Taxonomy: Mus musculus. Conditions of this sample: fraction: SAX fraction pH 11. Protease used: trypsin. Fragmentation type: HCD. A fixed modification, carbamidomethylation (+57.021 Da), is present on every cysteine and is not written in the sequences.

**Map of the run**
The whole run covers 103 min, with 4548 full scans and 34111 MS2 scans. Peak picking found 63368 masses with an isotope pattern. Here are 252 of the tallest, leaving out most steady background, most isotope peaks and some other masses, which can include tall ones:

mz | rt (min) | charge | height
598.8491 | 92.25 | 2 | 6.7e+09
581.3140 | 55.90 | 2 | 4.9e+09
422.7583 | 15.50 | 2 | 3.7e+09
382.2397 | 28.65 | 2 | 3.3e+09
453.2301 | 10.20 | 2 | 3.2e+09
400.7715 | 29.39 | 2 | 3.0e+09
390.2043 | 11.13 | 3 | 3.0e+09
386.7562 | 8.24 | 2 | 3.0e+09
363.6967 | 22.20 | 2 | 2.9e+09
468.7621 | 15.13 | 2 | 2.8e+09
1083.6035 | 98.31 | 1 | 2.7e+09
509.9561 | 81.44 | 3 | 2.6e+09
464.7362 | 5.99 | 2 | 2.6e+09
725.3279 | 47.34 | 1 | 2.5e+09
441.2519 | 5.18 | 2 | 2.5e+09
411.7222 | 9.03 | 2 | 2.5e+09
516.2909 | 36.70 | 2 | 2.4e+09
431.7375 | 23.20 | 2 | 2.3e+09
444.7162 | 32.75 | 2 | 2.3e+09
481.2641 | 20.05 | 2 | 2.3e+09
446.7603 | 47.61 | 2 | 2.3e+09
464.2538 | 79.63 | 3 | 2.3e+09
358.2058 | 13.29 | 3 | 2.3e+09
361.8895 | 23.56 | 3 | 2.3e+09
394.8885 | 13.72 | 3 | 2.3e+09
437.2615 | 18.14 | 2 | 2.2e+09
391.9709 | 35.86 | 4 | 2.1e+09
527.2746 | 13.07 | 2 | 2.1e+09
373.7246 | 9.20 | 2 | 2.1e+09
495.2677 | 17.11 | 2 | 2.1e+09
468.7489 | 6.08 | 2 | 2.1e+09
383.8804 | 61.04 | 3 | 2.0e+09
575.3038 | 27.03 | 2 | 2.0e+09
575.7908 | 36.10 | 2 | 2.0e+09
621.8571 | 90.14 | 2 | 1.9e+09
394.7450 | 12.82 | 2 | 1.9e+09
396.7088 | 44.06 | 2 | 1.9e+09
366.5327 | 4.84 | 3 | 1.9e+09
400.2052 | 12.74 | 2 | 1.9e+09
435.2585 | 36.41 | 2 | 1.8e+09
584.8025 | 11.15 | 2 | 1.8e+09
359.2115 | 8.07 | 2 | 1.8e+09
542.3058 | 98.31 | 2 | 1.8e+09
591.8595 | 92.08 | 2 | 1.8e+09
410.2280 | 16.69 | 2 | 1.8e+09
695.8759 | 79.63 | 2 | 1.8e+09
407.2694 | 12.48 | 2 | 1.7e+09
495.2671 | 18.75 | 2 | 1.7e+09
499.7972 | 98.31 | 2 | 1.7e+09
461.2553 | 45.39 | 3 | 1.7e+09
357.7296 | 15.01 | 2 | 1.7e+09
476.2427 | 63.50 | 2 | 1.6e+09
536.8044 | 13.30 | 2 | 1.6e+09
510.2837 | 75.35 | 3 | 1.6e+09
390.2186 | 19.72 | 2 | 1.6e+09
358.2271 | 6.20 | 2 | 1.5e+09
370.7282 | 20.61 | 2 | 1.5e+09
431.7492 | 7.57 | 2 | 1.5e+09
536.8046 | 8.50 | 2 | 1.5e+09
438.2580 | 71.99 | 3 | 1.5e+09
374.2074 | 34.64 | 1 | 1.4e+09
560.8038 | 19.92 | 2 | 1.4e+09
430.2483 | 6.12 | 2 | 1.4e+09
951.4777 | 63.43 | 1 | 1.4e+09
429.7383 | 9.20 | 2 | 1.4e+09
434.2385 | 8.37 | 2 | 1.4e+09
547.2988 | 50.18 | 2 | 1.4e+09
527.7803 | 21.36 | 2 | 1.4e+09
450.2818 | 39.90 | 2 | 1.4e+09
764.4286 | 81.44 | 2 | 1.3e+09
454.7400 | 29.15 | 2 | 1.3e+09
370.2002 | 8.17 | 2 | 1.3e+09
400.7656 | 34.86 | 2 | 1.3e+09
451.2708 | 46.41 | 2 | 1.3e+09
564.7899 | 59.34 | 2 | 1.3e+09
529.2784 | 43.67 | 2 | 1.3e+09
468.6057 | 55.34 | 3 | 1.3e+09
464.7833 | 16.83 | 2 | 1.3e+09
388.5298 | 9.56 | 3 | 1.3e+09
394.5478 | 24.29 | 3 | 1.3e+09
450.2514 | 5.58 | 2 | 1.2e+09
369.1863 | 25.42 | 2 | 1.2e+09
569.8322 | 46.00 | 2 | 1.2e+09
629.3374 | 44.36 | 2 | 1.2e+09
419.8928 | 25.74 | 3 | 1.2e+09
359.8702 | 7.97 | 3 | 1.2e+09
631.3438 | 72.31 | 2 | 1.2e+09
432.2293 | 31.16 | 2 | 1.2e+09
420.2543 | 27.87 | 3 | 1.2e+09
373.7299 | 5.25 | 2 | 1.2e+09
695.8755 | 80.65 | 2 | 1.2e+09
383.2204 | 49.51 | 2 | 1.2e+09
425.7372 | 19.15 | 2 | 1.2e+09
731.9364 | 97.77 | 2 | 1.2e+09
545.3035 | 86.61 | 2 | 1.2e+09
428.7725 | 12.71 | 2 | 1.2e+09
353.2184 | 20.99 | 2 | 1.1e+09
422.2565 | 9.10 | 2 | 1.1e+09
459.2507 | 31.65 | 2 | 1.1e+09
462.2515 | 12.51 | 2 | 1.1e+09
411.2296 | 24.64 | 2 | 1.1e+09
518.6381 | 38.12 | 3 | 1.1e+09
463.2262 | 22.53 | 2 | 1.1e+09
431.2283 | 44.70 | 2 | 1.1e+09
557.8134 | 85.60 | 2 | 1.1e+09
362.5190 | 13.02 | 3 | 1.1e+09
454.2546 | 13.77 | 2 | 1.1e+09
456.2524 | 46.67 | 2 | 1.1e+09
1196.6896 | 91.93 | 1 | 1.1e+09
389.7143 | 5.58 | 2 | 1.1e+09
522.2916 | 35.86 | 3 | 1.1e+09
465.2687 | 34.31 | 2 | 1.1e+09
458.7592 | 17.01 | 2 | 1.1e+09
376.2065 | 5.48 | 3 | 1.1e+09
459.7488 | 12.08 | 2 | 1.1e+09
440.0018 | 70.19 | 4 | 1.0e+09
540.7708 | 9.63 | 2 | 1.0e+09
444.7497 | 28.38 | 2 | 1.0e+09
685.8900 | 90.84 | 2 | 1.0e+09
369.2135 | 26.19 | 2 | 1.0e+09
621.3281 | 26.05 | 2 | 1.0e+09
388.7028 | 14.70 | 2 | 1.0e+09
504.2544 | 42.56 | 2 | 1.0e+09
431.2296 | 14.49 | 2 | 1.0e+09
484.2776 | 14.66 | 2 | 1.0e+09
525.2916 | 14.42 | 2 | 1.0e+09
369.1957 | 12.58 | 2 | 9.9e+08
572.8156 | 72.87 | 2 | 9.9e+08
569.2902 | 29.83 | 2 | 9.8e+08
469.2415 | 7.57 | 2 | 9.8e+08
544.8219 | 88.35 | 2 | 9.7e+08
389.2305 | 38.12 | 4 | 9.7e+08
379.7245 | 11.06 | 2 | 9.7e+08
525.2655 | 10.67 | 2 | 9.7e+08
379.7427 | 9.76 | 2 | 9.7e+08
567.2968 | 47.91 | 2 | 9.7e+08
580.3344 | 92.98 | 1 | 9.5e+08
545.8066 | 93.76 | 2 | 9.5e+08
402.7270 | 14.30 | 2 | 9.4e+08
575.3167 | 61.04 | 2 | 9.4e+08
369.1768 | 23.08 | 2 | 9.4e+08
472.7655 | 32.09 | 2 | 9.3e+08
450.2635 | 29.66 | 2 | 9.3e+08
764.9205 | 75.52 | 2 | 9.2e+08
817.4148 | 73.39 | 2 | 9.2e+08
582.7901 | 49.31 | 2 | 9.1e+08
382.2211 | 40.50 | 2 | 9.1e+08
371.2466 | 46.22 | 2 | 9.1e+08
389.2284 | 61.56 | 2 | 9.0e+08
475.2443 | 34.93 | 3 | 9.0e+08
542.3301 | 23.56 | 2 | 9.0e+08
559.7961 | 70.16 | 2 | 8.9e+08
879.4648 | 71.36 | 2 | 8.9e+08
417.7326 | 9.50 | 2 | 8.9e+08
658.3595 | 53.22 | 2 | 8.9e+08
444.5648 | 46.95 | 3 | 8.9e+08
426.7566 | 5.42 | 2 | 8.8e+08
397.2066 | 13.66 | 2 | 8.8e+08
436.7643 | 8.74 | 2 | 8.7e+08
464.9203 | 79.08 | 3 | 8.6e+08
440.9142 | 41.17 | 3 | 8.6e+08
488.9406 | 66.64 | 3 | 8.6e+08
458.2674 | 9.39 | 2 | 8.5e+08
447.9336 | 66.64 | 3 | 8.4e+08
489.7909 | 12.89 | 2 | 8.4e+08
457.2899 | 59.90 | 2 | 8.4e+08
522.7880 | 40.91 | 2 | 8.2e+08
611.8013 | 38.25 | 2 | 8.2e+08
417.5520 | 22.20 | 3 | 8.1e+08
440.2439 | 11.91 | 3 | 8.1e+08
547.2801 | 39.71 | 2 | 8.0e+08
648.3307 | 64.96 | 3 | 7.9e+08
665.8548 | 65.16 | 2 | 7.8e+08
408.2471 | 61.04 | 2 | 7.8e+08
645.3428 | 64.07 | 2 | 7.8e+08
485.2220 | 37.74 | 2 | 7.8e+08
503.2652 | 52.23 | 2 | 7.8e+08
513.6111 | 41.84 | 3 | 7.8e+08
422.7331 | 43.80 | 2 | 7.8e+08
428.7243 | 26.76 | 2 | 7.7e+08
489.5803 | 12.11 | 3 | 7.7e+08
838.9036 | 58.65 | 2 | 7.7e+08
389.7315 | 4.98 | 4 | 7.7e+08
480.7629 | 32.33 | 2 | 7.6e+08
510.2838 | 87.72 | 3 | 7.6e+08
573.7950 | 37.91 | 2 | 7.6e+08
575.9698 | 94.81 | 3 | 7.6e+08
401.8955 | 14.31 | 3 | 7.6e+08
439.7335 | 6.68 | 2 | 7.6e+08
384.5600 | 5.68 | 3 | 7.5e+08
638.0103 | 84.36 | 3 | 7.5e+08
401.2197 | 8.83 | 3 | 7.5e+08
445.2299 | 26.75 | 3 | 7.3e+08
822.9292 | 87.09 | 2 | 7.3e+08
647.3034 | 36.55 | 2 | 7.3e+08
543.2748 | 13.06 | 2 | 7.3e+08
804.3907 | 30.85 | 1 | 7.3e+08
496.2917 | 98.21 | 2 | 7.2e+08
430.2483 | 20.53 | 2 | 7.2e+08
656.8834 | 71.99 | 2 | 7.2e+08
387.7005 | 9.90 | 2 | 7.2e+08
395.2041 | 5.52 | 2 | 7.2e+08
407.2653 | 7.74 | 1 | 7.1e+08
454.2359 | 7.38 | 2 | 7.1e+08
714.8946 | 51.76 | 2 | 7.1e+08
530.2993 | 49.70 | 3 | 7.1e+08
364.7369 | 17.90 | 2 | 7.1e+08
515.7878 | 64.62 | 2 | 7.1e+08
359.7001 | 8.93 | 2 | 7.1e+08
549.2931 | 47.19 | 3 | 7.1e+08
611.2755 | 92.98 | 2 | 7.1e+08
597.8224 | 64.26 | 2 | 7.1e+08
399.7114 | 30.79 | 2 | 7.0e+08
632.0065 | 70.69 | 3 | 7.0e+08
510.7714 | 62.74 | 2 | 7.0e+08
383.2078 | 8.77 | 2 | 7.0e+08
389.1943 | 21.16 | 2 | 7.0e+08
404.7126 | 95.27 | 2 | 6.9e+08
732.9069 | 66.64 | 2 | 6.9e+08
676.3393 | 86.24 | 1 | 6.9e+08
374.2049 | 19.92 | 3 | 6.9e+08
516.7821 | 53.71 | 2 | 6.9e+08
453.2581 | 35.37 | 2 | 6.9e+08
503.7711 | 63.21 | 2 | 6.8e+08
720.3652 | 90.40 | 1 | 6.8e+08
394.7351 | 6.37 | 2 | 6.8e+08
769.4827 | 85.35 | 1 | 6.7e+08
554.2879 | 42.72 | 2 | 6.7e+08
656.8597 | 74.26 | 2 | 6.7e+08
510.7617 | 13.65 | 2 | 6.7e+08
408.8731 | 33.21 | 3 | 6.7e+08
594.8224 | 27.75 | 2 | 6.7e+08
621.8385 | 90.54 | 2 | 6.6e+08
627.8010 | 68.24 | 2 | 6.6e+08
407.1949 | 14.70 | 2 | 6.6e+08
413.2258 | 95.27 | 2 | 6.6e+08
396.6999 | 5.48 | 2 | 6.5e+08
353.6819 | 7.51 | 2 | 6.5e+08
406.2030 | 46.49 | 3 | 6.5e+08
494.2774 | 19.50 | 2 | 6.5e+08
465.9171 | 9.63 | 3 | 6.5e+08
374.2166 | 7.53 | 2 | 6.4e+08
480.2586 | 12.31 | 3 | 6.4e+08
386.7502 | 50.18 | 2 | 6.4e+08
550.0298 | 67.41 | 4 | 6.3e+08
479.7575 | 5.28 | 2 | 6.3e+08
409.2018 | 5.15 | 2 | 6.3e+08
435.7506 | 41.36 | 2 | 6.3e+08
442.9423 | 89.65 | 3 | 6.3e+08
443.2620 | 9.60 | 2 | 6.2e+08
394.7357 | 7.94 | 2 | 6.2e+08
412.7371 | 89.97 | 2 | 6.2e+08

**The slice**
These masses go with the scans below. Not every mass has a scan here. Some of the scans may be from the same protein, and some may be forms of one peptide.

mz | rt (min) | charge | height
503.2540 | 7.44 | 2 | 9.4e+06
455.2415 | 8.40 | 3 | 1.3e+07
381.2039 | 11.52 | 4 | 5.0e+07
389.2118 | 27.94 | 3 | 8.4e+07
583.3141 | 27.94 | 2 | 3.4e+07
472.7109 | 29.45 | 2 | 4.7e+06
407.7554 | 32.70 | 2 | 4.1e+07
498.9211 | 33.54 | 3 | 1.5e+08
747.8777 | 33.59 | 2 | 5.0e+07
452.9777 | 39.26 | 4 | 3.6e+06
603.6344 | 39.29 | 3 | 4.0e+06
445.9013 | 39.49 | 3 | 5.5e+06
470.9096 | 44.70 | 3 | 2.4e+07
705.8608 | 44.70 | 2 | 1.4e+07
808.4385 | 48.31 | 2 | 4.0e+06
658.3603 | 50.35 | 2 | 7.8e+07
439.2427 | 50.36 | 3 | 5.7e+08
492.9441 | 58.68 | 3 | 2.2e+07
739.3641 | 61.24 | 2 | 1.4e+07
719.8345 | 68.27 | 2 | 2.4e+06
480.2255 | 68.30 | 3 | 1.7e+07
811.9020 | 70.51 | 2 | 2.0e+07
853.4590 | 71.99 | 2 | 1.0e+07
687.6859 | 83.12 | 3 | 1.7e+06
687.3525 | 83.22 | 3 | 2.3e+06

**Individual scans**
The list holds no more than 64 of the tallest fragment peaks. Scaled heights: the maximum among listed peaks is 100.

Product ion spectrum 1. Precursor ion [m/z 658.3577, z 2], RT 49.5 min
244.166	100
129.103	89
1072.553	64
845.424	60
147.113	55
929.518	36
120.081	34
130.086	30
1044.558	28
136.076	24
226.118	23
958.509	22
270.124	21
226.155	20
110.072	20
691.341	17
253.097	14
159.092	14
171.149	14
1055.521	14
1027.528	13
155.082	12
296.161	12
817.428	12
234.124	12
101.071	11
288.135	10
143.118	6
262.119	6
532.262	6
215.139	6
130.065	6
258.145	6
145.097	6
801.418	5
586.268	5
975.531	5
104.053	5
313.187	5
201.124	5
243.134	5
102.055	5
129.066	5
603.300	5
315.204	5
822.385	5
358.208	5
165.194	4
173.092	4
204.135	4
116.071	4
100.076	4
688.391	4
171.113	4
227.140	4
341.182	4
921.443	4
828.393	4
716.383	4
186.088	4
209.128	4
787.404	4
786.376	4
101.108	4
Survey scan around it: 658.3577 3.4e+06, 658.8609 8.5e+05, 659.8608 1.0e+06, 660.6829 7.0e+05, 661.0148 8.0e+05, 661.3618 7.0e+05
Fragment matches: {"147.11": "y1", "244.17": "y2", "358.21": "y3", "262.12": "b2", "532.26": "b4", "603.30": "b5", "716.38": "b6", "845.42": "b7", "958.51": "b8", "1072.55": "b9", "129.10": "y1-H2O", "130.09": "y1-NH3", "226.16": "y2-H2O", "227.14": "y2-NH3", "341.18": "y3-NH3", "586.27": "b5-NH3", "828.39": "b7-NH3", "1055.52": "b9-NH3", "234.12": "a2", "688.39": "a6", "817.43": "a7", "1044.56": "a9", "215.14": "LE-CO internal", "243.13": "LE internal", "101.11": "imm. K", "102.06": "imm. E", "120.08": "imm. F"}
ID: NFNRALELNPK (99%)
From: Protein O-mannosyl-transferase TMTC3 (Tmtc3, Q8BRH0)

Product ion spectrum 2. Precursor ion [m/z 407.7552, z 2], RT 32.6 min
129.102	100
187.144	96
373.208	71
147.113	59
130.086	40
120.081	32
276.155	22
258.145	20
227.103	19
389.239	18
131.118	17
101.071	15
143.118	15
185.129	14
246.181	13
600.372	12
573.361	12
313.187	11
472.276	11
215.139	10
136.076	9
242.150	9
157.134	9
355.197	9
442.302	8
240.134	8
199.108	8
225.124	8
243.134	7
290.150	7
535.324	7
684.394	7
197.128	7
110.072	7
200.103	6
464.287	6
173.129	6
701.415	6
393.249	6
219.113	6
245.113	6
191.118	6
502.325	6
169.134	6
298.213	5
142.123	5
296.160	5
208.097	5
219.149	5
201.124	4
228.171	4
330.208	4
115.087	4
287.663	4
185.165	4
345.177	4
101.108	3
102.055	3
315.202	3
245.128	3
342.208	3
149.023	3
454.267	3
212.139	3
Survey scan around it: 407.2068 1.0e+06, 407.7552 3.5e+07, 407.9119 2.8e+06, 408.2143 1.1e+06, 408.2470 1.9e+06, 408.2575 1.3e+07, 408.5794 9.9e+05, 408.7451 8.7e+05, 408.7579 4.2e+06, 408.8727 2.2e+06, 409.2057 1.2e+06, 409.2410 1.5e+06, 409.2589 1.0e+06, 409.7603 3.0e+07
Fragment matches: {"147.11": "y1", "276.16": "y2", "389.24": "y3", "502.33": "y4", "573.36": "y5", "701.42": "y6", "242.15": "b2", "313.19": "b3", "129.10": "y1-H2O", "130.09": "y1-NH3", "258.15": "y2-H2O", "684.39": "y6-NH3", "342.21": "y6-H2O²⁺", "225.12": "b2-NH3", "296.16": "b3-NH3", "298.21": "AIL internal", "101.07": "imm. Q", "101.11": "imm. K", "102.06": "imm. E"}
ID: IQAILEK (45%); LQALLEK (45%)
Leucine and isoleucine cannot be told apart here.
From: BAG family molecular chaperone regulator 4 (Bag4, Q8CI61) (or a close relative)

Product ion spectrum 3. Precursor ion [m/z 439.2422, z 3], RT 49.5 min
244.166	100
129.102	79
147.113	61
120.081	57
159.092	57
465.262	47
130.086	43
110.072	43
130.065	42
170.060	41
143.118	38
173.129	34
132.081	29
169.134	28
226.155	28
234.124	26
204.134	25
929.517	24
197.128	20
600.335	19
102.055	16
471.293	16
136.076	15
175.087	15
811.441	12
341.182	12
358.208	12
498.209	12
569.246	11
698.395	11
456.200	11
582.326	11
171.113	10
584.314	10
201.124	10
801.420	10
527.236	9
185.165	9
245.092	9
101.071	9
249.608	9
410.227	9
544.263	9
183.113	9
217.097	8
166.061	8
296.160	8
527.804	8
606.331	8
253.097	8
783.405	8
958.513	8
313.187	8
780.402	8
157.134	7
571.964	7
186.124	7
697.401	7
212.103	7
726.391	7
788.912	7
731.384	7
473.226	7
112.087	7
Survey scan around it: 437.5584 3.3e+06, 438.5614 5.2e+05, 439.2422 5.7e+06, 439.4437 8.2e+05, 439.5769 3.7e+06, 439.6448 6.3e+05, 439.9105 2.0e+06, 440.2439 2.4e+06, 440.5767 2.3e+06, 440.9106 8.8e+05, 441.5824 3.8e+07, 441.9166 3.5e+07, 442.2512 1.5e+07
The same neutral mass as scan 1, at another charge and at about the same time. The peaks in common include that scan's b8, y1, y2 and y3.
Fragment matches: {"147.11": "y1", "244.17": "y2", "358.21": "y3", "471.29": "y4", "600.34": "y5", "527.80": "y9²⁺", "958.51": "b8", "129.10": "y1-H2O", "130.09": "y1-NH3", "226.16": "y2-H2O", "341.18": "y3-NH3", "582.33": "y5-H2O", "245.09": "b2-NH3", "234.12": "a2", "102.06": "imm. E", "112.09": "imm. R-NH3", "120.08": "imm. F"}
ID: NFNRALELNPK (99%)
From: Protein O-mannosyl-transferase TMTC3 (Tmtc3, Q8BRH0)

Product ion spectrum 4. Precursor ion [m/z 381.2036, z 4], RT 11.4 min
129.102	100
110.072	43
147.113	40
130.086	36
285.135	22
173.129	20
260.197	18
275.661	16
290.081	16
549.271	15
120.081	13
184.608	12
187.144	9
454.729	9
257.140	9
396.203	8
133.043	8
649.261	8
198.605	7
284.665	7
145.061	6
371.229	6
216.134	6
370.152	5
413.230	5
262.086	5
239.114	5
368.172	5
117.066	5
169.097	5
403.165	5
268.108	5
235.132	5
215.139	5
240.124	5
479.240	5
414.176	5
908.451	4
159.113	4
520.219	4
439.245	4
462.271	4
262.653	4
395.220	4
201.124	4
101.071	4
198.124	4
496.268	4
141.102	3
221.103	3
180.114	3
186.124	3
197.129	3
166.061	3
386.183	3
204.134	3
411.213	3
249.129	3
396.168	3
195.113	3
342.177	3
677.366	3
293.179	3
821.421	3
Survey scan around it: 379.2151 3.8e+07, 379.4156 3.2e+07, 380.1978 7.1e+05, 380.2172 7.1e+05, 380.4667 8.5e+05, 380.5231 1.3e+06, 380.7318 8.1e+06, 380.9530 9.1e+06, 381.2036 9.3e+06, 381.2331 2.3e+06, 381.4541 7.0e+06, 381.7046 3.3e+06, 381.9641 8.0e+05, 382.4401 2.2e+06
Fragment matches: no assignments
ID: no confident match

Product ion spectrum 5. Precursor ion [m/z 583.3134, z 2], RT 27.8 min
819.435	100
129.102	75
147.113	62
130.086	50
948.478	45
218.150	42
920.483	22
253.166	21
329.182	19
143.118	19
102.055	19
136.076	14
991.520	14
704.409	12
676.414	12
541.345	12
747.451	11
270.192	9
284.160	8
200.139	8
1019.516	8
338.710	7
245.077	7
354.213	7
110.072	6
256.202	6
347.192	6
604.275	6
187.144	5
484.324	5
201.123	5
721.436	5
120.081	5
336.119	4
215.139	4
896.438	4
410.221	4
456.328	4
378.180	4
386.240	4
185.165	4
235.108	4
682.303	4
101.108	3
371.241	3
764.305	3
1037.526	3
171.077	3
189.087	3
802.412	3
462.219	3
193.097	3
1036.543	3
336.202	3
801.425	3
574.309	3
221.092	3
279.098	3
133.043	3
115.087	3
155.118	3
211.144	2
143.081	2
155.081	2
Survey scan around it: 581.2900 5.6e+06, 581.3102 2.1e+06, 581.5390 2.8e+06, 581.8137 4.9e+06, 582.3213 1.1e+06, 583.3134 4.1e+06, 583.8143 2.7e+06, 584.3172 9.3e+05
Fragment matches: {"147.11": "y1", "218.15": "y2", "347.19": "y3", "462.22": "y4", "682.30": "y6", "896.44": "y8", "270.19": "b2", "371.24": "b3", "484.32": "b4", "541.35": "b5", "704.41": "b6", "819.44": "b7", "410.22": "b7²⁺", "948.48": "b8", "1019.52": "b9", "129.10": "y1-H2O", "130.09": "y1-NH3", "200.14": "y2-H2O", "201.12": "y2-NH3", "329.18": "y3-H2O", "253.17": "b2-NH3", "354.21": "b3-NH3", "801.43": "b7-H2O", "802.41": "b7-NH3", "456.33": "a4", "676.41": "a6", "920.48": "a8", "991.52": "a9", "574.31": "prec-H2O²⁺", "187.14": "TL-CO internal", "193.10": "GY-CO internal", "215.14": "TL internal", "221.09": "GY internal", "245.08": "DE internal", "279.10": "YD internal", "336.12": "GYD internal", "101.11": "imm. K", "102.06": "imm. E", "136.08": "imm. Y"}
ID: LRTLGYDEAK (99%)
From: Espin (Espn, Q9DD12)

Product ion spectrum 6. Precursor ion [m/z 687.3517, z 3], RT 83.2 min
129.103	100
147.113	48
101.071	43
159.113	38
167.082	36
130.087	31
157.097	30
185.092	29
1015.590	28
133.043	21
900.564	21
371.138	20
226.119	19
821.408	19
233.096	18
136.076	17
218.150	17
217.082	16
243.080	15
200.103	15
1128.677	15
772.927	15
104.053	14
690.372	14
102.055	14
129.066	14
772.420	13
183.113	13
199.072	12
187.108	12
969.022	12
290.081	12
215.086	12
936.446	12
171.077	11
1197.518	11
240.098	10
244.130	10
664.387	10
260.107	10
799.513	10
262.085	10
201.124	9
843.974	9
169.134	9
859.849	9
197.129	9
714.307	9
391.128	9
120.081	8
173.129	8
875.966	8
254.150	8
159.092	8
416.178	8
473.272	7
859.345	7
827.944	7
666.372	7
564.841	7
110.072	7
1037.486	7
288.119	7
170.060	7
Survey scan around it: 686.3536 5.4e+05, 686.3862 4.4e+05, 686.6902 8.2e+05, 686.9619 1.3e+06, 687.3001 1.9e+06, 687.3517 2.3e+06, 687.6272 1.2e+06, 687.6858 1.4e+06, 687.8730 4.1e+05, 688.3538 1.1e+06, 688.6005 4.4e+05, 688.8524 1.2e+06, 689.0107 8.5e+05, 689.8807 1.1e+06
Fragment matches: {"147.11": "y1", "218.15": "y2", "799.51": "y7", "900.56": "y8", "1015.59": "y9", "1128.68": "y10", "564.84": "y10²⁺", "664.39": "y12²⁺", "772.42": "y14²⁺", "129.10": "y1-H2O", "130.09": "y1-NH3", "201.12": "y2-NH3", "827.94": "y15-NH3²⁺", "243.08": "b2-H2O", "371.14": "b3-H2O", "102.06": "a1", "233.10": "a2", "288.12": "SEA internal", "416.18": "QSEA internal", "101.07": "imm. Q", "104.05": "imm. M", "772.93": "y14²⁺ isotope"}
ID: EMQQSEAQIDTAQRLLAK (90%)
From: Probable ATP-dependent RNA helicase DDX27 (Ddx27, Q921N6)
Likely interfering peptide: GVSVCETECTDMGLRCGK (3+), giving b2 157.10, b3 244.13, y6 690.37, y7 821.41, y9 1037.49, y10 1197.52

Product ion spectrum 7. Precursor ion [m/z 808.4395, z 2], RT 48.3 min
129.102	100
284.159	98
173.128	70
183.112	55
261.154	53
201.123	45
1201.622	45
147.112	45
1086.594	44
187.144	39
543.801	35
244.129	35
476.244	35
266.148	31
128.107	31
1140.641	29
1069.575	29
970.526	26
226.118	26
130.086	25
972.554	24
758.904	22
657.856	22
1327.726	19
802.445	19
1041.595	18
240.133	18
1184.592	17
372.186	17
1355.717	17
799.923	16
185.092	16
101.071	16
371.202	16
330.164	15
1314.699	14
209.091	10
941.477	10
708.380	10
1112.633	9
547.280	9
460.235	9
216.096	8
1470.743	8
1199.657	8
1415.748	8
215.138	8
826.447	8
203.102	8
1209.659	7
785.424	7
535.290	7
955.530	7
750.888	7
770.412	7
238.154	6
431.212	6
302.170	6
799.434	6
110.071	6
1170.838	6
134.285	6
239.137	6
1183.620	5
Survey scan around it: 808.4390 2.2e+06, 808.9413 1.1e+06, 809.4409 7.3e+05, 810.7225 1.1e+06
Fragment matches: {"147.11": "y1", "261.15": "y2", "476.24": "y4", "547.28": "y5", "802.45": "y7", "972.55": "y9", "1086.59": "y10", "543.80": "y10²⁺", "1201.62": "y11", "1314.70": "y12", "657.86": "y12²⁺", "1415.75": "y13", "708.38": "y13²⁺", "758.90": "y14²⁺", "201.12": "b2", "302.17": "b3", "970.53": "b9", "1140.64": "b11", "1355.72": "b13", "129.10": "y1-H2O", "130.09": "y1-NH3", "244.13": "y2-NH3", "371.20": "y3-H2O", "372.19": "y3-NH3", "785.42": "y7-NH3", "955.53": "y9-NH3", "1069.58": "y10-NH3", "535.29": "y10-NH3²⁺", "1183.62": "y11-H2O", "1184.59": "y11-NH3", "183.11": "b2-H2O", "284.16": "b3-H2O", "1209.66": "b12-H2O", "173.13": "a2", "1112.63": "a11", "1327.73": "a13", "799.43": "prec-H2O²⁺", "799.92": "prec-NH3²⁺", "185.09": "TT-H2O internal", "187.14": "TL-CO internal", "203.10": "TT internal", "215.14": "TL internal", "216.10": "SQ internal", "330.16": "TLD internal", "431.21": "TTLD internal", "101.07": "imm. Q"}
ID: VTTLDNGLRVASQNK (99%)
From: Mitochondrial-processing peptidase subunit alpha (Pmpca, Q9DC61)

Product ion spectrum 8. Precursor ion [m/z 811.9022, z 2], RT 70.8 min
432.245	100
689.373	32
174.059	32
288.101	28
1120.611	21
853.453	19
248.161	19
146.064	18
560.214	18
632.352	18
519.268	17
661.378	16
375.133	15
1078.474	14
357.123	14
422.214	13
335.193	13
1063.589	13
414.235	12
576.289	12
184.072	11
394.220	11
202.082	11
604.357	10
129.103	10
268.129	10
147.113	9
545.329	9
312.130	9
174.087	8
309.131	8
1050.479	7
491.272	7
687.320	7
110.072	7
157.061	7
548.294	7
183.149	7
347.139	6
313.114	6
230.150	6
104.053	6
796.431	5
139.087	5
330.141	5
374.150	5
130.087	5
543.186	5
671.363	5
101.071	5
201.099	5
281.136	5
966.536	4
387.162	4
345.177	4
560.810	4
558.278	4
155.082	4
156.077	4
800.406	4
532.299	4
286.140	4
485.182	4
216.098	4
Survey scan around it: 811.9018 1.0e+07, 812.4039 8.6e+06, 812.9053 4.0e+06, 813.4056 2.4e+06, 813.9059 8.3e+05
Fragment matches: {"147.11": "y1", "248.16": "y2", "335.19": "y3", "432.25": "y4", "545.33": "y5", "796.43": "y8", "853.45": "y9", "966.54": "y10", "1063.59": "y11", "532.30": "y11²⁺", "1120.61": "y12", "560.81": "y12²⁺", "174.06": "b1", "288.10": "b2", "375.13": "b3", "560.21": "b5", "1078.47": "b11", "129.10": "y1-H2O", "130.09": "y1-NH3", "230.15": "y2-H2O", "414.24": "y4-H2O", "357.12": "b3-H2O", "485.18": "b4-H2O", "543.19": "b5-NH3", "146.06": "a1", "347.14": "a3", "1050.48": "a11", "155.08": "GP internal", "174.09": "NS-CO internal", "184.07": "NS-H2O internal", "202.08": "NS internal", "216.10": "SQ internal", "268.13": "PST-H2O internal", "286.14": "PST internal", "309.13": "GGGH internal", "312.13": "NSQ-H2O internal", "330.14": "NSQ internal", "387.16": "NSQG internal", "519.27": "PLGGGH internal", "101.07": "imm. Q", "104.05": "imm. M", "110.07": "imm. H"}
ID: (+42.01)-MNSQGPLGGGHIPSTK (99%)
From: Espin (Espn, Q9DD12)

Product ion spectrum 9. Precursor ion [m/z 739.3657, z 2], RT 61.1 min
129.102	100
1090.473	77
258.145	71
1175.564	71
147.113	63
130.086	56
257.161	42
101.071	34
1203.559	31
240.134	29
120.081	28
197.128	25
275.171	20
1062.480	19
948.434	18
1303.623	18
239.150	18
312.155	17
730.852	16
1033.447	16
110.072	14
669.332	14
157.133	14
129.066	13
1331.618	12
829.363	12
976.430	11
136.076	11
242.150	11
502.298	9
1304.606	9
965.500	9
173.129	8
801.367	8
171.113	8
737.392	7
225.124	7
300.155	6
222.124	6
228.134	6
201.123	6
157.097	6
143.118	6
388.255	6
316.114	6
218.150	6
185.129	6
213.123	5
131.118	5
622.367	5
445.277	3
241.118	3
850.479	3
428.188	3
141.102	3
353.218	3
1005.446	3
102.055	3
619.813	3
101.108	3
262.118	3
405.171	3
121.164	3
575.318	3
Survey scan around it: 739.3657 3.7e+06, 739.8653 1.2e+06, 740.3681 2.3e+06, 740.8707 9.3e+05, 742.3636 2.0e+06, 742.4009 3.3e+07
Fragment matches: {"147.11": "y1", "275.17": "y2", "388.26": "y3", "445.28": "y4", "502.30": "y5", "965.50": "y8", "225.12": "b2", "312.16": "b3", "669.33": "b6", "829.36": "b7", "976.43": "b8", "1033.45": "b9", "1090.47": "b10", "1203.56": "b11", "1331.62": "b12", "129.10": "y1-H2O", "130.09": "y1-NH3", "257.16": "y2-H2O", "258.15": "y2-NH3", "197.13": "a2", "801.37": "a7", "948.43": "a8", "1062.48": "a10", "1175.56": "a11", "1303.62": "a12", "730.85": "prec-NH3²⁺", "143.12": "GL-CO internal", "171.11": "GL internal", "173.13": "IS-CO internal", "201.12": "IS internal", "228.13": "GGL internal", "242.15": "LQ internal", "262.12": "FGG internal", "101.07": "imm. Q", "101.11": "imm. K", "120.08": "imm. F"}
ID: (-17.03)-QISSNRCFGGLQK (99%)
From: S-formylglutathione hydrolase (Esd, Q9R0P3)

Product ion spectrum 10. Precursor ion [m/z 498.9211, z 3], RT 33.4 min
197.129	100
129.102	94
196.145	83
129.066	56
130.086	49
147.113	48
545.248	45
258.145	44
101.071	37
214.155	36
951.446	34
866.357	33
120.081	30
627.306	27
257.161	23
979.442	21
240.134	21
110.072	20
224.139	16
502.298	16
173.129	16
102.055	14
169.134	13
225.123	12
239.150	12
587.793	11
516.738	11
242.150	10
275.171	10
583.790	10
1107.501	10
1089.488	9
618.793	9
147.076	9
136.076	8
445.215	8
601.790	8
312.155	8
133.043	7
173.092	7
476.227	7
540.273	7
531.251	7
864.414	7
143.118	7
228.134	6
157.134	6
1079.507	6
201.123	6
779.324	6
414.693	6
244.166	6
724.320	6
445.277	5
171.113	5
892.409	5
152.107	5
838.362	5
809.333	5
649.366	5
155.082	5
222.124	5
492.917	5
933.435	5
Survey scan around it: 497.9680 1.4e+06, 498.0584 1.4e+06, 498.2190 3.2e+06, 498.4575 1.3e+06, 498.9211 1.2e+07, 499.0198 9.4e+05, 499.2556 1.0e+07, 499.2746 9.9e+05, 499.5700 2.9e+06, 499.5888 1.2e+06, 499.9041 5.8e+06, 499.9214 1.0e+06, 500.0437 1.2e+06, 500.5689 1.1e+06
Compared with scan 9, this peptide measures about 17.02 Da heavier. Recurring here: that scan's y1, y2, y4 and y5. Shifted by that mass: scan 9's b2 to 242.15, b10 to 1107.50.
Fragment matches: {"147.11": "y1", "275.17": "y2", "445.28": "y4", "502.30": "y5", "649.37": "y6", "540.27": "y9²⁺", "583.79": "y10²⁺", "627.31": "y11²⁺", "242.15": "b2", "1107.50": "b10", "129.10": "y1-H2O", "130.09": "y1-NH3", "257.16": "y2-H2O", "258.15": "y2-NH3", "618.79": "y11-NH3²⁺", "224.14": "b2-H2O", "225.12": "b2-NH3", "312.16": "b3-NH3", "414.69": "b7-H2O²⁺", "516.74": "b9-H2O²⁺", "1089.49": "b10-H2O", "545.25": "b10-H2O²⁺", "601.79": "b11-H2O²⁺", "101.07": "a1", "214.16": "a2", "1079.51": "a10", "492.92": "prec-H2O³⁺", "143.12": "GL-CO internal", "171.11": "GL internal", "173.13": "IS-CO internal", "201.12": "IS internal", "228.13": "GGL internal", "445.22": "SSNR internal", "120.08": "imm. F", "133.04": "imm. C(cam)"}
ID: QISSNRCFGGLQK (99%)
From: S-formylglutathione hydrolase (Esd, Q9R0P3)

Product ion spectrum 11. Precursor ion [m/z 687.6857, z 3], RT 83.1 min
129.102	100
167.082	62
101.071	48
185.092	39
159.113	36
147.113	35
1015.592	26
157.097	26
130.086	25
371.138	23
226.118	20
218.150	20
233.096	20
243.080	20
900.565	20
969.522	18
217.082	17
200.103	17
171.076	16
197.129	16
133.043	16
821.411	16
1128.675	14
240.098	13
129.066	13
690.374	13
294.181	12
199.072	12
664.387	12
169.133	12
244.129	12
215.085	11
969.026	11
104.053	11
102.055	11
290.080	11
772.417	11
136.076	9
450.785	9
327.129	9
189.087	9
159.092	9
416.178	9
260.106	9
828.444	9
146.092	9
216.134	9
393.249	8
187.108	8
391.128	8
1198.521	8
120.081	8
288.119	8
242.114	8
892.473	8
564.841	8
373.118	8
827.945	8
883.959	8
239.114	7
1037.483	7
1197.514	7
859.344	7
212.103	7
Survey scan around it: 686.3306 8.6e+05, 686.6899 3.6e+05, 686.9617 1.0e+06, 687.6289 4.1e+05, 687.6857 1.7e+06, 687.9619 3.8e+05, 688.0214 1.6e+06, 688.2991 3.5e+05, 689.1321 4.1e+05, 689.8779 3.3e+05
Fragment matches: {"147.11": "y1", "218.15": "y2", "900.57": "y8", "450.79": "y8²⁺", "1015.59": "y9", "1128.68": "y10", "564.84": "y10²⁺", "664.39": "y12²⁺", "129.10": "y1-H2O", "130.09": "y1-NH3", "827.95": "y15-NH3²⁺", "243.08": "b2-H2O", "371.14": "b3-H2O", "102.06": "a1", "233.10": "a2", "288.12": "SEA internal", "416.18": "QSEA internal", "101.07": "imm. Q", "104.05": "imm. M", "828.44": "y15-NH3²⁺ isotope"}
ID: EMQQSEAQIDTAQRLLAK selected as M+1 (90%)
From: Probable ATP-dependent RNA helicase DDX27 (Ddx27, Q921N6)

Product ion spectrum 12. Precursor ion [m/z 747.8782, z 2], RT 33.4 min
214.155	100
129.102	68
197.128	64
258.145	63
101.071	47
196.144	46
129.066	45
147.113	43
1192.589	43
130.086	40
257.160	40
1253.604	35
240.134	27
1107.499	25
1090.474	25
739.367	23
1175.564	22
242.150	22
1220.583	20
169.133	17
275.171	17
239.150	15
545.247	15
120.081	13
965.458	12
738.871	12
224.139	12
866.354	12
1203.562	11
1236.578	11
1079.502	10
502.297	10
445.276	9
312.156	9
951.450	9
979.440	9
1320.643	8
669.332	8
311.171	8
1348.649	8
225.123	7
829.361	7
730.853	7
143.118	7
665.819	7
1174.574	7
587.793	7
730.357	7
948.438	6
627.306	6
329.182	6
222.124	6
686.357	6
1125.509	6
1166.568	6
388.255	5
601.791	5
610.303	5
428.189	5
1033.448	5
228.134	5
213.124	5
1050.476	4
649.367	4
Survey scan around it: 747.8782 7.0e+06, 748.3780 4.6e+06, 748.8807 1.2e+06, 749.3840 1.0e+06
The same neutral mass as scan 10, at another charge and at about the same time. Shared peaks include that scan's b2, b10, y1, y2, y4, y5, y6 and y11²⁺.
Fragment matches: {"147.11": "y1", "275.17": "y2", "388.26": "y3", "445.28": "y4", "502.30": "y5", "649.37": "y6", "1166.57": "y10", "1253.60": "y11", "627.31": "y11²⁺", "242.15": "b2", "329.18": "b3", "686.36": "b6", "1050.48": "b9", "1107.50": "b10", "1220.58": "b11", "1348.65": "b12", "129.10": "y1-H2O", "130.09": "y1-NH3", "257.16": "y2-H2O", "258.15": "y2-NH3", "1236.58": "y11-NH3", "224.14": "b2-H2O", "225.12": "b2-NH3", "311.17": "b3-H2O", "312.16": "b3-NH3", "669.33": "b6-NH3", "829.36": "b7-NH3", "1033.45": "b9-NH3", "1090.47": "b10-NH3", "545.25": "b10-H2O²⁺", "1203.56": "b11-NH3", "601.79": "b11-H2O²⁺", "665.82": "b12-H2O²⁺", "101.07": "a1", "214.16": "a2", "1079.50": "a10", "1192.59": "a11", "1320.64": "a12", "738.87": "prec-H2O²⁺", "739.37": "prec-NH3²⁺", "228.13": "GGL internal", "120.08": "imm. F"}
ID: QISSNRCFGGLQK (99%)
From: S-formylglutathione hydrolase (Esd, Q9R0P3)

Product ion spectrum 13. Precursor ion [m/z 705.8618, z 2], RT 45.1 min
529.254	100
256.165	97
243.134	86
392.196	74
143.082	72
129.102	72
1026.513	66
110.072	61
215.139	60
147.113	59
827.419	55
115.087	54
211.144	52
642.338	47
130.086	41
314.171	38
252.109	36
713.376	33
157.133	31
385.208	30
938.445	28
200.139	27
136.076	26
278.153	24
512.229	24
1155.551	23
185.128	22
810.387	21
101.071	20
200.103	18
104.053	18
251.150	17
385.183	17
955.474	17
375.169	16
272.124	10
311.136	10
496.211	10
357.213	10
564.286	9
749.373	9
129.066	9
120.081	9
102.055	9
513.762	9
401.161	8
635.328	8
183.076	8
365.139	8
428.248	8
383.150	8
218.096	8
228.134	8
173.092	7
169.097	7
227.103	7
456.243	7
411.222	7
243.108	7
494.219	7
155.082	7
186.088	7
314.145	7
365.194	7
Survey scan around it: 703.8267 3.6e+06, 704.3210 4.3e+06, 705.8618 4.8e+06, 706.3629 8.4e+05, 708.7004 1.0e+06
Fragment matches: {"147.11": "y1", "278.15": "y2", "392.20": "y3", "529.25": "y4", "642.34": "y5", "713.38": "y6", "827.42": "y7", "955.47": "y8", "1026.51": "y9", "513.76": "y9²⁺", "1155.55": "y10", "143.08": "b2", "256.17": "b3", "385.21": "b4", "456.24": "b5", "129.10": "y1-H2O", "130.09": "y1-NH3", "375.17": "y3-NH3", "512.23": "y4-NH3", "810.39": "y7-NH3", "938.45": "y8-NH3", "115.09": "a2", "357.21": "a4", "428.25": "a5", "157.13": "AL-CO internal", "185.13": "AL internal", "186.09": "NA internal", "200.10": "AQ internal", "215.14": "LE-CO internal", "243.11": "QN internal", "243.13": "LE internal", "251.15": "LH internal", "252.11": "HN internal", "314.15": "AQN internal", "314.17": "ALE internal", "365.19": "LHN internal", "383.15": "HNM internal", "385.18": "AQNA internal", "101.07": "imm. Q", "102.06": "imm. E", "104.05": "imm. M", "110.07": "imm. H"}
ID: AALEAQNALHNMK (99%)
From: CUGBP Elav-like family member 1 (Celf1, P28659)

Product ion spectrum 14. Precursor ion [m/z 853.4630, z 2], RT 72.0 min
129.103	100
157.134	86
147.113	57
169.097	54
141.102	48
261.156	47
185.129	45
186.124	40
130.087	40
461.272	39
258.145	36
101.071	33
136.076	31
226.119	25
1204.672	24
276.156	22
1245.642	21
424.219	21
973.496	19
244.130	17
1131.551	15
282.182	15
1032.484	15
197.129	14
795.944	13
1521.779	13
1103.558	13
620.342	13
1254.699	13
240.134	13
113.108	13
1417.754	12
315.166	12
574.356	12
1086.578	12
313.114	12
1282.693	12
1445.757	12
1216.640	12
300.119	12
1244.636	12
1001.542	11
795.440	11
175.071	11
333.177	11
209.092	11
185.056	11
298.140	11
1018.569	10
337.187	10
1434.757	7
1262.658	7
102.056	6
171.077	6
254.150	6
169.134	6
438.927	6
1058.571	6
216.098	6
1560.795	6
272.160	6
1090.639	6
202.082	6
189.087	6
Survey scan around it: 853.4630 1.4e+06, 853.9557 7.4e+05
Fragment matches: {"147.11": "y1", "261.16": "y2", "424.22": "y3", "620.34": "y5", "1018.57": "y8", "1204.67": "y10", "1434.76": "y12", "1521.78": "y13", "185.13": "b2", "272.16": "b3", "973.50": "b9", "1086.58": "b10", "1282.69": "b12", "1445.76": "b13", "129.10": "y1-H2O", "130.09": "y1-NH3", "244.13": "y2-NH3", "1001.54": "y8-NH3", "254.15": "b3-H2O", "157.13": "a2", "1254.70": "a12", "102.06": "imm. E", "136.08": "imm. Y"}
ID: ALSTESVERLPVYNK (99%)
From: [Pyruvate dehydrogenase (acetyl-transferring)] kinase isozyme 1, mitochondrial (Pdk1, Q8BFP9)

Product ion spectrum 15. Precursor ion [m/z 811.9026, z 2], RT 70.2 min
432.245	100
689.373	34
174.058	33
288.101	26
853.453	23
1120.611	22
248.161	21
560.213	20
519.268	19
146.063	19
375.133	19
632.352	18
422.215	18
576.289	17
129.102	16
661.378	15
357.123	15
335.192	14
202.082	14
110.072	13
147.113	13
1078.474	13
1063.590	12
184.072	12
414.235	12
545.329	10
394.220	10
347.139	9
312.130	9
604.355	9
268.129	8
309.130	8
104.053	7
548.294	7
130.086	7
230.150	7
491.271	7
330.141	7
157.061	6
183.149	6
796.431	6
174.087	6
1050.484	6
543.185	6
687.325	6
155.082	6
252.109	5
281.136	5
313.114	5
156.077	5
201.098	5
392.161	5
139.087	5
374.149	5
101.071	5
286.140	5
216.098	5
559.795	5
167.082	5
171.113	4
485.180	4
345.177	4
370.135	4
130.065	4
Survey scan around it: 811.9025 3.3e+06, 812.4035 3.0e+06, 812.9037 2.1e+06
The same precursor as scan 8. The peaks in common include scan 8's y2, y3, y4, y5, y8, y9, y11 and y12.
Fragment matches: {"147.11": "y1", "248.16": "y2", "335.19": "y3", "432.25": "y4", "545.33": "y5", "796.43": "y8", "853.45": "y9", "1063.59": "y11", "1120.61": "y12", "174.06": "b1", "288.10": "b2", "375.13": "b3", "560.21": "b5", "1078.47": "b11", "129.10": "y1-H2O", "130.09": "y1-NH3", "230.15": "y2-H2O", "414.24": "y4-H2O", "357.12": "b3-H2O", "485.18": "b4-H2O", "543.19": "b5-NH3", "146.06": "a1", "347.14": "a3", "1050.48": "a11", "155.08": "GP internal", "171.11": "LG internal", "174.09": "NS-CO internal", "184.07": "NS-H2O internal", "202.08": "NS internal", "216.10": "SQ internal", "252.11": "GGH internal", "268.13": "PST-H2O internal", "286.14": "PST internal", "309.13": "GGGH internal", "312.13": "NSQ-H2O internal", "330.14": "NSQ internal", "519.27": "PLGGGH internal", "101.07": "imm. Q", "104.05": "imm. M", "110.07": "imm. H"}
ID: (+42.01)-MNSQGPLGGGHIPSTK (99%)
From: Espin (Espn, Q9DD12)

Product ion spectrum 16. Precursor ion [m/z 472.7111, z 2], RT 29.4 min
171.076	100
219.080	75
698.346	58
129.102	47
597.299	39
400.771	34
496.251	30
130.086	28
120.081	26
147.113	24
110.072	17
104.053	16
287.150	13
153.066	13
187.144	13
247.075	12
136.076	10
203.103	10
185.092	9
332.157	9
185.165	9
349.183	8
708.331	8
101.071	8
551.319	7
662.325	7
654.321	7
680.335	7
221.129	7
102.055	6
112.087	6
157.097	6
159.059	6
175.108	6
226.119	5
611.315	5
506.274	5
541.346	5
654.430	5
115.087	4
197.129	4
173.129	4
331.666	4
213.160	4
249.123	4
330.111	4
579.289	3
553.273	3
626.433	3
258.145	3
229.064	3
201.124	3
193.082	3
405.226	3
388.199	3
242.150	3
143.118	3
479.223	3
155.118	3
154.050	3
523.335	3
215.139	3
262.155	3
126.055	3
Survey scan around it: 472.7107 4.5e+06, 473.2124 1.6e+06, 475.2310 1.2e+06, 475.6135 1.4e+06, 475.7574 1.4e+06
Fragment matches: {"193.08": "y2", "349.18": "y3", "496.25": "y4", "597.30": "y5", "698.35": "y6", "247.08": "b2", "332.16": "y3-NH3", "479.22": "y4-NH3", "579.29": "y5-H2O", "680.34": "y6-H2O", "229.06": "b2-H2O", "330.11": "b3-H2O", "219.08": "a2", "405.23": "TFR internal", "506.27": "TTFR internal", "104.05": "imm. M", "112.09": "imm. R-NH3", "120.08": "imm. F"}
ID: DMTTFRSS (99%)
From: [Pyruvate dehydrogenase (acetyl-transferring)] kinase isozyme 1, mitochondrial (Pdk1, Q8BFP9)

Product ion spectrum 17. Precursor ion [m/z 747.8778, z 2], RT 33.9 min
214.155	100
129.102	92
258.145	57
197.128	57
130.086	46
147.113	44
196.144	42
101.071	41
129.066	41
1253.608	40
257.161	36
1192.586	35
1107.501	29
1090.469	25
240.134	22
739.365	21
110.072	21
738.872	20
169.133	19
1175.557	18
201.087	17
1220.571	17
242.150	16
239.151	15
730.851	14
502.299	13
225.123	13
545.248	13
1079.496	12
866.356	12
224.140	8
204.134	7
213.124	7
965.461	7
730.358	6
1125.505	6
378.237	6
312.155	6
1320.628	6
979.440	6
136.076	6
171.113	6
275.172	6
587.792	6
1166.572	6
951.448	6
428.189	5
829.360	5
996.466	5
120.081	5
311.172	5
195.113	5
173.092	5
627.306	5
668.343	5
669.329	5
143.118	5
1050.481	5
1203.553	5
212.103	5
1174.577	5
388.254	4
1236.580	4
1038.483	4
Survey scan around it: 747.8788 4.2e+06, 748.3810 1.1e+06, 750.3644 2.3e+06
The same neutral mass as scan 10, at another charge. Recurring here: that scan's b2, b10, y1, y2, y5 and y11²⁺.
Fragment matches: {"147.11": "y1", "275.17": "y2", "388.25": "y3", "502.30": "y5", "1166.57": "y10", "1253.61": "y11", "627.31": "y11²⁺", "242.15": "b2", "1050.48": "b9", "1107.50": "b10", "129.10": "y1-H2O", "130.09": "y1-NH3", "257.16": "y2-H2O", "258.15": "y2-NH3", "1236.58": "y11-NH3", "224.14": "b2-H2O", "225.12": "b2-NH3", "311.17": "b3-H2O", "312.16": "b3-NH3", "668.34": "b6-H2O", "669.33": "b6-NH3", "829.36": "b7-NH3", "1090.47": "b10-NH3", "545.25": "b10-H2O²⁺", "1203.55": "b11-NH3", "101.07": "a1", "214.16": "a2", "738.87": "prec-H2O²⁺", "739.37": "prec-NH3²⁺", "143.12": "GL-CO internal", "171.11": "GL internal", "120.08": "imm. F"}
ID: QISSNRCFGGLQK (99%)
From: S-formylglutathione hydrolase (Esd, Q9R0P3)

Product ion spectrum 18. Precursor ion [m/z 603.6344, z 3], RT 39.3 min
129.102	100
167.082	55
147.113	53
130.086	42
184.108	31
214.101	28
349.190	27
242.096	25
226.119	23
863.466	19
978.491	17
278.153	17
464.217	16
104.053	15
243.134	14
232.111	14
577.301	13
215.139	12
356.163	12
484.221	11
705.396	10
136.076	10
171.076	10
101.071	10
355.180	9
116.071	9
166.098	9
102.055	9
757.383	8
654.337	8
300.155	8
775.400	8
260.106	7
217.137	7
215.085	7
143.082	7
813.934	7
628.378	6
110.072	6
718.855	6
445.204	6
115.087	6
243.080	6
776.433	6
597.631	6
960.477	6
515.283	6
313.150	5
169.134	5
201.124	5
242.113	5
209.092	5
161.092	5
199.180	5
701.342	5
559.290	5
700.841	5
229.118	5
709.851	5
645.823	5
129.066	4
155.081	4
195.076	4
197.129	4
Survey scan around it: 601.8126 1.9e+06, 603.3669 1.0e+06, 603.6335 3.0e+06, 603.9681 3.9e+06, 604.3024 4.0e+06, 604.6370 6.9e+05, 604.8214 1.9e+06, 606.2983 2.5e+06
Fragment matches: {"147.11": "y1", "278.15": "y2", "349.19": "y3", "464.22": "y4", "577.30": "y5", "705.40": "y6", "776.43": "y7", "863.47": "y8", "978.49": "y9", "654.34": "y12²⁺", "718.86": "y13²⁺", "775.40": "y14²⁺", "260.11": "b2", "129.10": "y1-H2O", "130.09": "y1-NH3", "559.29": "y5-H2O", "960.48": "y9-H2O", "645.82": "y12-NH3²⁺", "709.85": "y13-H2O²⁺", "242.10": "b2-H2O", "243.08": "b2-NH3", "355.18": "b3-H2O", "356.16": "b3-NH3", "484.22": "b4-H2O", "101.07": "a1", "232.11": "a2", "597.63": "prec-H2O³⁺", "201.12": "LD-CO internal", "215.14": "LE-CO internal", "229.12": "LD internal", "243.13": "LE internal", "300.16": "LDA internal", "445.20": "SNKD internal", "102.06": "imm. E", "104.05": "imm. M"}
ID: QMLESNKDSAKLDAMK (99%)
From: AP-3 complex subunit beta-1 (Ap3b1, Q9Z1T1)

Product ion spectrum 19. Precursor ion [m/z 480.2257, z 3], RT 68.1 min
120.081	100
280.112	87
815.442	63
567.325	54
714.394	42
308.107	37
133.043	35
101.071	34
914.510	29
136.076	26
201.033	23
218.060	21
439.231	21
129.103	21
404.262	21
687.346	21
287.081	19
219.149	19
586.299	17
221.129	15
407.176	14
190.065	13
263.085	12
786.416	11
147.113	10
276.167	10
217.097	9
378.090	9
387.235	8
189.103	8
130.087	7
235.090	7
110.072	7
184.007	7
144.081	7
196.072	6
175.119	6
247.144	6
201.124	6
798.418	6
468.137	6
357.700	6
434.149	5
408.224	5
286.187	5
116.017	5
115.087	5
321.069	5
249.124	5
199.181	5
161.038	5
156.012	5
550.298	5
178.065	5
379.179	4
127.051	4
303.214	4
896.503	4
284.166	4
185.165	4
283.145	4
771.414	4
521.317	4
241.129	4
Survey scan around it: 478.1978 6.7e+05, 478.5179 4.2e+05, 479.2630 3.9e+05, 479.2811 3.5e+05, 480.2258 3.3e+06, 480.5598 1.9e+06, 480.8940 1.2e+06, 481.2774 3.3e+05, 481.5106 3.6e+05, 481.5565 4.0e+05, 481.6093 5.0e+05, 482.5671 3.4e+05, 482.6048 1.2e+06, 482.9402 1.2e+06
Fragment matches: {"147.11": "y1", "303.21": "y2", "404.26": "y3", "567.33": "y4", "284.17": "y4²⁺", "714.39": "y5", "357.70": "y5²⁺", "815.44": "y6", "408.22": "y6²⁺", "914.51": "y7", "218.06": "b2", "378.09": "b3", "129.10": "y1-H2O", "130.09": "y1-NH3", "286.19": "y2-NH3", "387.24": "y3-NH3", "550.30": "y4-NH3", "798.42": "y6-NH3", "896.50": "y7-H2O", "190.07": "a2", "201.12": "VT internal", "219.15": "FV-CO internal", "221.13": "TF-CO internal", "247.14": "FV internal", "249.12": "TF internal", "280.11": "CF-CO internal", "308.11": "CF internal", "321.07": "CC internal", "407.18": "CFV internal", "468.14": "CCF internal", "120.08": "imm. F", "133.04": "imm. C(cam)", "136.08": "imm. Y"}
ID: GCCFVTFYTRK (99%)
From: CUGBP Elav-like family member 1 (Celf1, P28659) (or a close relative)

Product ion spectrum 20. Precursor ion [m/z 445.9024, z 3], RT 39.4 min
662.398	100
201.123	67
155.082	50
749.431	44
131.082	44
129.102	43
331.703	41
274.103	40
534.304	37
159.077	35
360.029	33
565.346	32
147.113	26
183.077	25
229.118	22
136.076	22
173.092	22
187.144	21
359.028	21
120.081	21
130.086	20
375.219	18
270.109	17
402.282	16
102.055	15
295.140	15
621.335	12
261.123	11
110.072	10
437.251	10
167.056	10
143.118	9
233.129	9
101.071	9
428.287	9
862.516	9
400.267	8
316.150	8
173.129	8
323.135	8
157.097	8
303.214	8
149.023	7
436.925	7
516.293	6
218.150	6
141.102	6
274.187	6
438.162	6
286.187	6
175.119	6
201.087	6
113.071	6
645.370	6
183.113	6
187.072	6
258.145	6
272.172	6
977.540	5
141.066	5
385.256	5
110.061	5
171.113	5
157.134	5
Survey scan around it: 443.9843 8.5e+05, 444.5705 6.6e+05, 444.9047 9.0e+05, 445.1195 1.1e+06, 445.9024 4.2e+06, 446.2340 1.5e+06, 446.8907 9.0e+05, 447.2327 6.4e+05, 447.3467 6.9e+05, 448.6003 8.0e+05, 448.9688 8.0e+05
Fragment matches: {"147.11": "y1", "303.21": "y2", "402.28": "y3", "565.35": "y4", "662.40": "y5", "331.70": "y5²⁺", "749.43": "y6", "375.22": "y6²⁺", "862.52": "y7", "977.54": "y8", "201.09": "b2", "129.10": "y1-H2O", "130.09": "y1-NH3", "286.19": "y2-NH3", "385.26": "y3-NH3", "645.37": "y5-NH3", "183.08": "b2-H2O", "270.11": "b3-H2O", "102.06": "a1", "173.09": "a2", "274.10": "SAD internal", "316.15": "DLS internal", "516.29": "PYVR internal", "136.08": "imm. Y"}
ID: EASADLSPYVRK (99%)
From: AP-3 complex subunit beta-1 (Ap3b1, Q9Z1T1)

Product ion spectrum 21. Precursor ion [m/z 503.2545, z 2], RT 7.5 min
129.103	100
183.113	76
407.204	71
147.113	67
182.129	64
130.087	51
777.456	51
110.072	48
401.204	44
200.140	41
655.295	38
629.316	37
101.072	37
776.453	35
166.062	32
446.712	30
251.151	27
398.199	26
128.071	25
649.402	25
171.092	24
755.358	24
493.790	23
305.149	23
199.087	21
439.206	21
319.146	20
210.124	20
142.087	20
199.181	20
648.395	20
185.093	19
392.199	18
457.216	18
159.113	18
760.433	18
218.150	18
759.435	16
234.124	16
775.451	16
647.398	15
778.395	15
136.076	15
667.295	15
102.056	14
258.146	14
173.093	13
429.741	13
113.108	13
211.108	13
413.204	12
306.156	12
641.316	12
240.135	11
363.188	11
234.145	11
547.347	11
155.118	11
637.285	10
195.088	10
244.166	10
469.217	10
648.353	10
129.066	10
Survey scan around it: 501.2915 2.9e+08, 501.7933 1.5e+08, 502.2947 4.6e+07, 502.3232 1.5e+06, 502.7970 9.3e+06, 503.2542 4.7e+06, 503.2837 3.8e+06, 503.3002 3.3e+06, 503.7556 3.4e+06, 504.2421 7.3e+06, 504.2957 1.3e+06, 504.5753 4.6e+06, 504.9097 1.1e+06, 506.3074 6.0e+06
Fragment matches: {"147.11": "y1", "363.19": "y3", "755.36": "y7", "446.71": "y8²⁺", "251.15": "b2", "129.10": "y1-H2O", "130.09": "y1-NH3", "258.15": "y2-H2O", "305.15": "y5-H2O²⁺", "102.06": "imm. E", "110.07": "imm. H", "136.08": "imm. Y"}
ID: IHGAYTSEK (99%)
From: Guanine nucleotide-binding protein-like 1 (Gnl1, P36916)

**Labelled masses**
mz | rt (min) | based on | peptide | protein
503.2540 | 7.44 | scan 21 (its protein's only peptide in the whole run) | IHGAYTSEK | Gnl1 (rests on one peptide)
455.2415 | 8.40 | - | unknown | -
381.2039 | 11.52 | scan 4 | unknown | -
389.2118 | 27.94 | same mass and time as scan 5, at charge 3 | LRTLGYDEAK | Espn
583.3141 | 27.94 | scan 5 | LRTLGYDEAK | Espn
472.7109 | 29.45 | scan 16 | DMTTFRSS | Pdk1
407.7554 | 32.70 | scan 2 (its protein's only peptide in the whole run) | IQAILEK (I or L uncertain) | Bag4 (or a close relative) (rests on one peptide)
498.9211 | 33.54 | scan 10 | QISSNRCFGGLQK | Esd
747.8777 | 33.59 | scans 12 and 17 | QISSNRCFGGLQK | Esd
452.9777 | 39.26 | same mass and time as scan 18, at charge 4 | QMLESNKDSAKLDAMK | Ap3b1
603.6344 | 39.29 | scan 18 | QMLESNKDSAKLDAMK | Ap3b1
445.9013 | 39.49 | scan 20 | EASADLSPYVRK | Ap3b1
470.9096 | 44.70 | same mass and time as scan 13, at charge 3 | AALEAQNALHNMK | Celf1
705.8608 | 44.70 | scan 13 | AALEAQNALHNMK | Celf1
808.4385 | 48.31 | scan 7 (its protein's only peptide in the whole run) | VTTLDNGLRVASQNK | Pmpca (rests on one peptide)
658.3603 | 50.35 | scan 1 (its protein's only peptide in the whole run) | NFNRALELNPK | Tmtc3 (rests on one peptide)
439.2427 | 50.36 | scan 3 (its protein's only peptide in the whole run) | NFNRALELNPK | Tmtc3 (rests on one peptide)
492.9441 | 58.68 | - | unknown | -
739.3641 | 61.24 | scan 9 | (-17.03)-QISSNRCFGGLQK | Esd
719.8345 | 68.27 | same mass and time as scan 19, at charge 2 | GCCFVTFYTRK | Celf1 (or a close relative)
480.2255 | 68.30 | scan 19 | GCCFVTFYTRK | Celf1 (or a close relative)
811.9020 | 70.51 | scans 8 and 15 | (+42.01)-MNSQGPLGGGHIPSTK | Espn
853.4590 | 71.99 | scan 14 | ALSTESVERLPVYNK | Pdk1
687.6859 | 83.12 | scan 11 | EMQQSEAQIDTAQRLLAK selected as M+1 | Ddx27
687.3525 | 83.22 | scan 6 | EMQQSEAQIDTAQRLLAK | Ddx27

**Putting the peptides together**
- Scans 5, 8 and 15: 2 peptides of Espin (Espn, Q9DD12). These scans cover residues 1-16 and 227-236 of its 253 residues.
- Scans 13 and 19: 2 peptides of CUGBP Elav-like family member 1 (Celf1, P28659). These scans cover residues 60-83 of its 486 residues. 1 of the peptides could also come from a close relative.
- Scans 14 and 16: 2 peptides of [Pyruvate dehydrogenase (acetyl-transferring)] kinase isozyme 1, mitochondrial (Pdk1, Q8BFP9). These scans cover residues 389-403 and 427-434 of its 434 residues.
- Scans 18 and 20: 2 peptides of AP-3 complex subunit beta-1 (Ap3b1, Q9Z1T1). These scans cover residues 49-64 and 157-168 of its 1105 residues.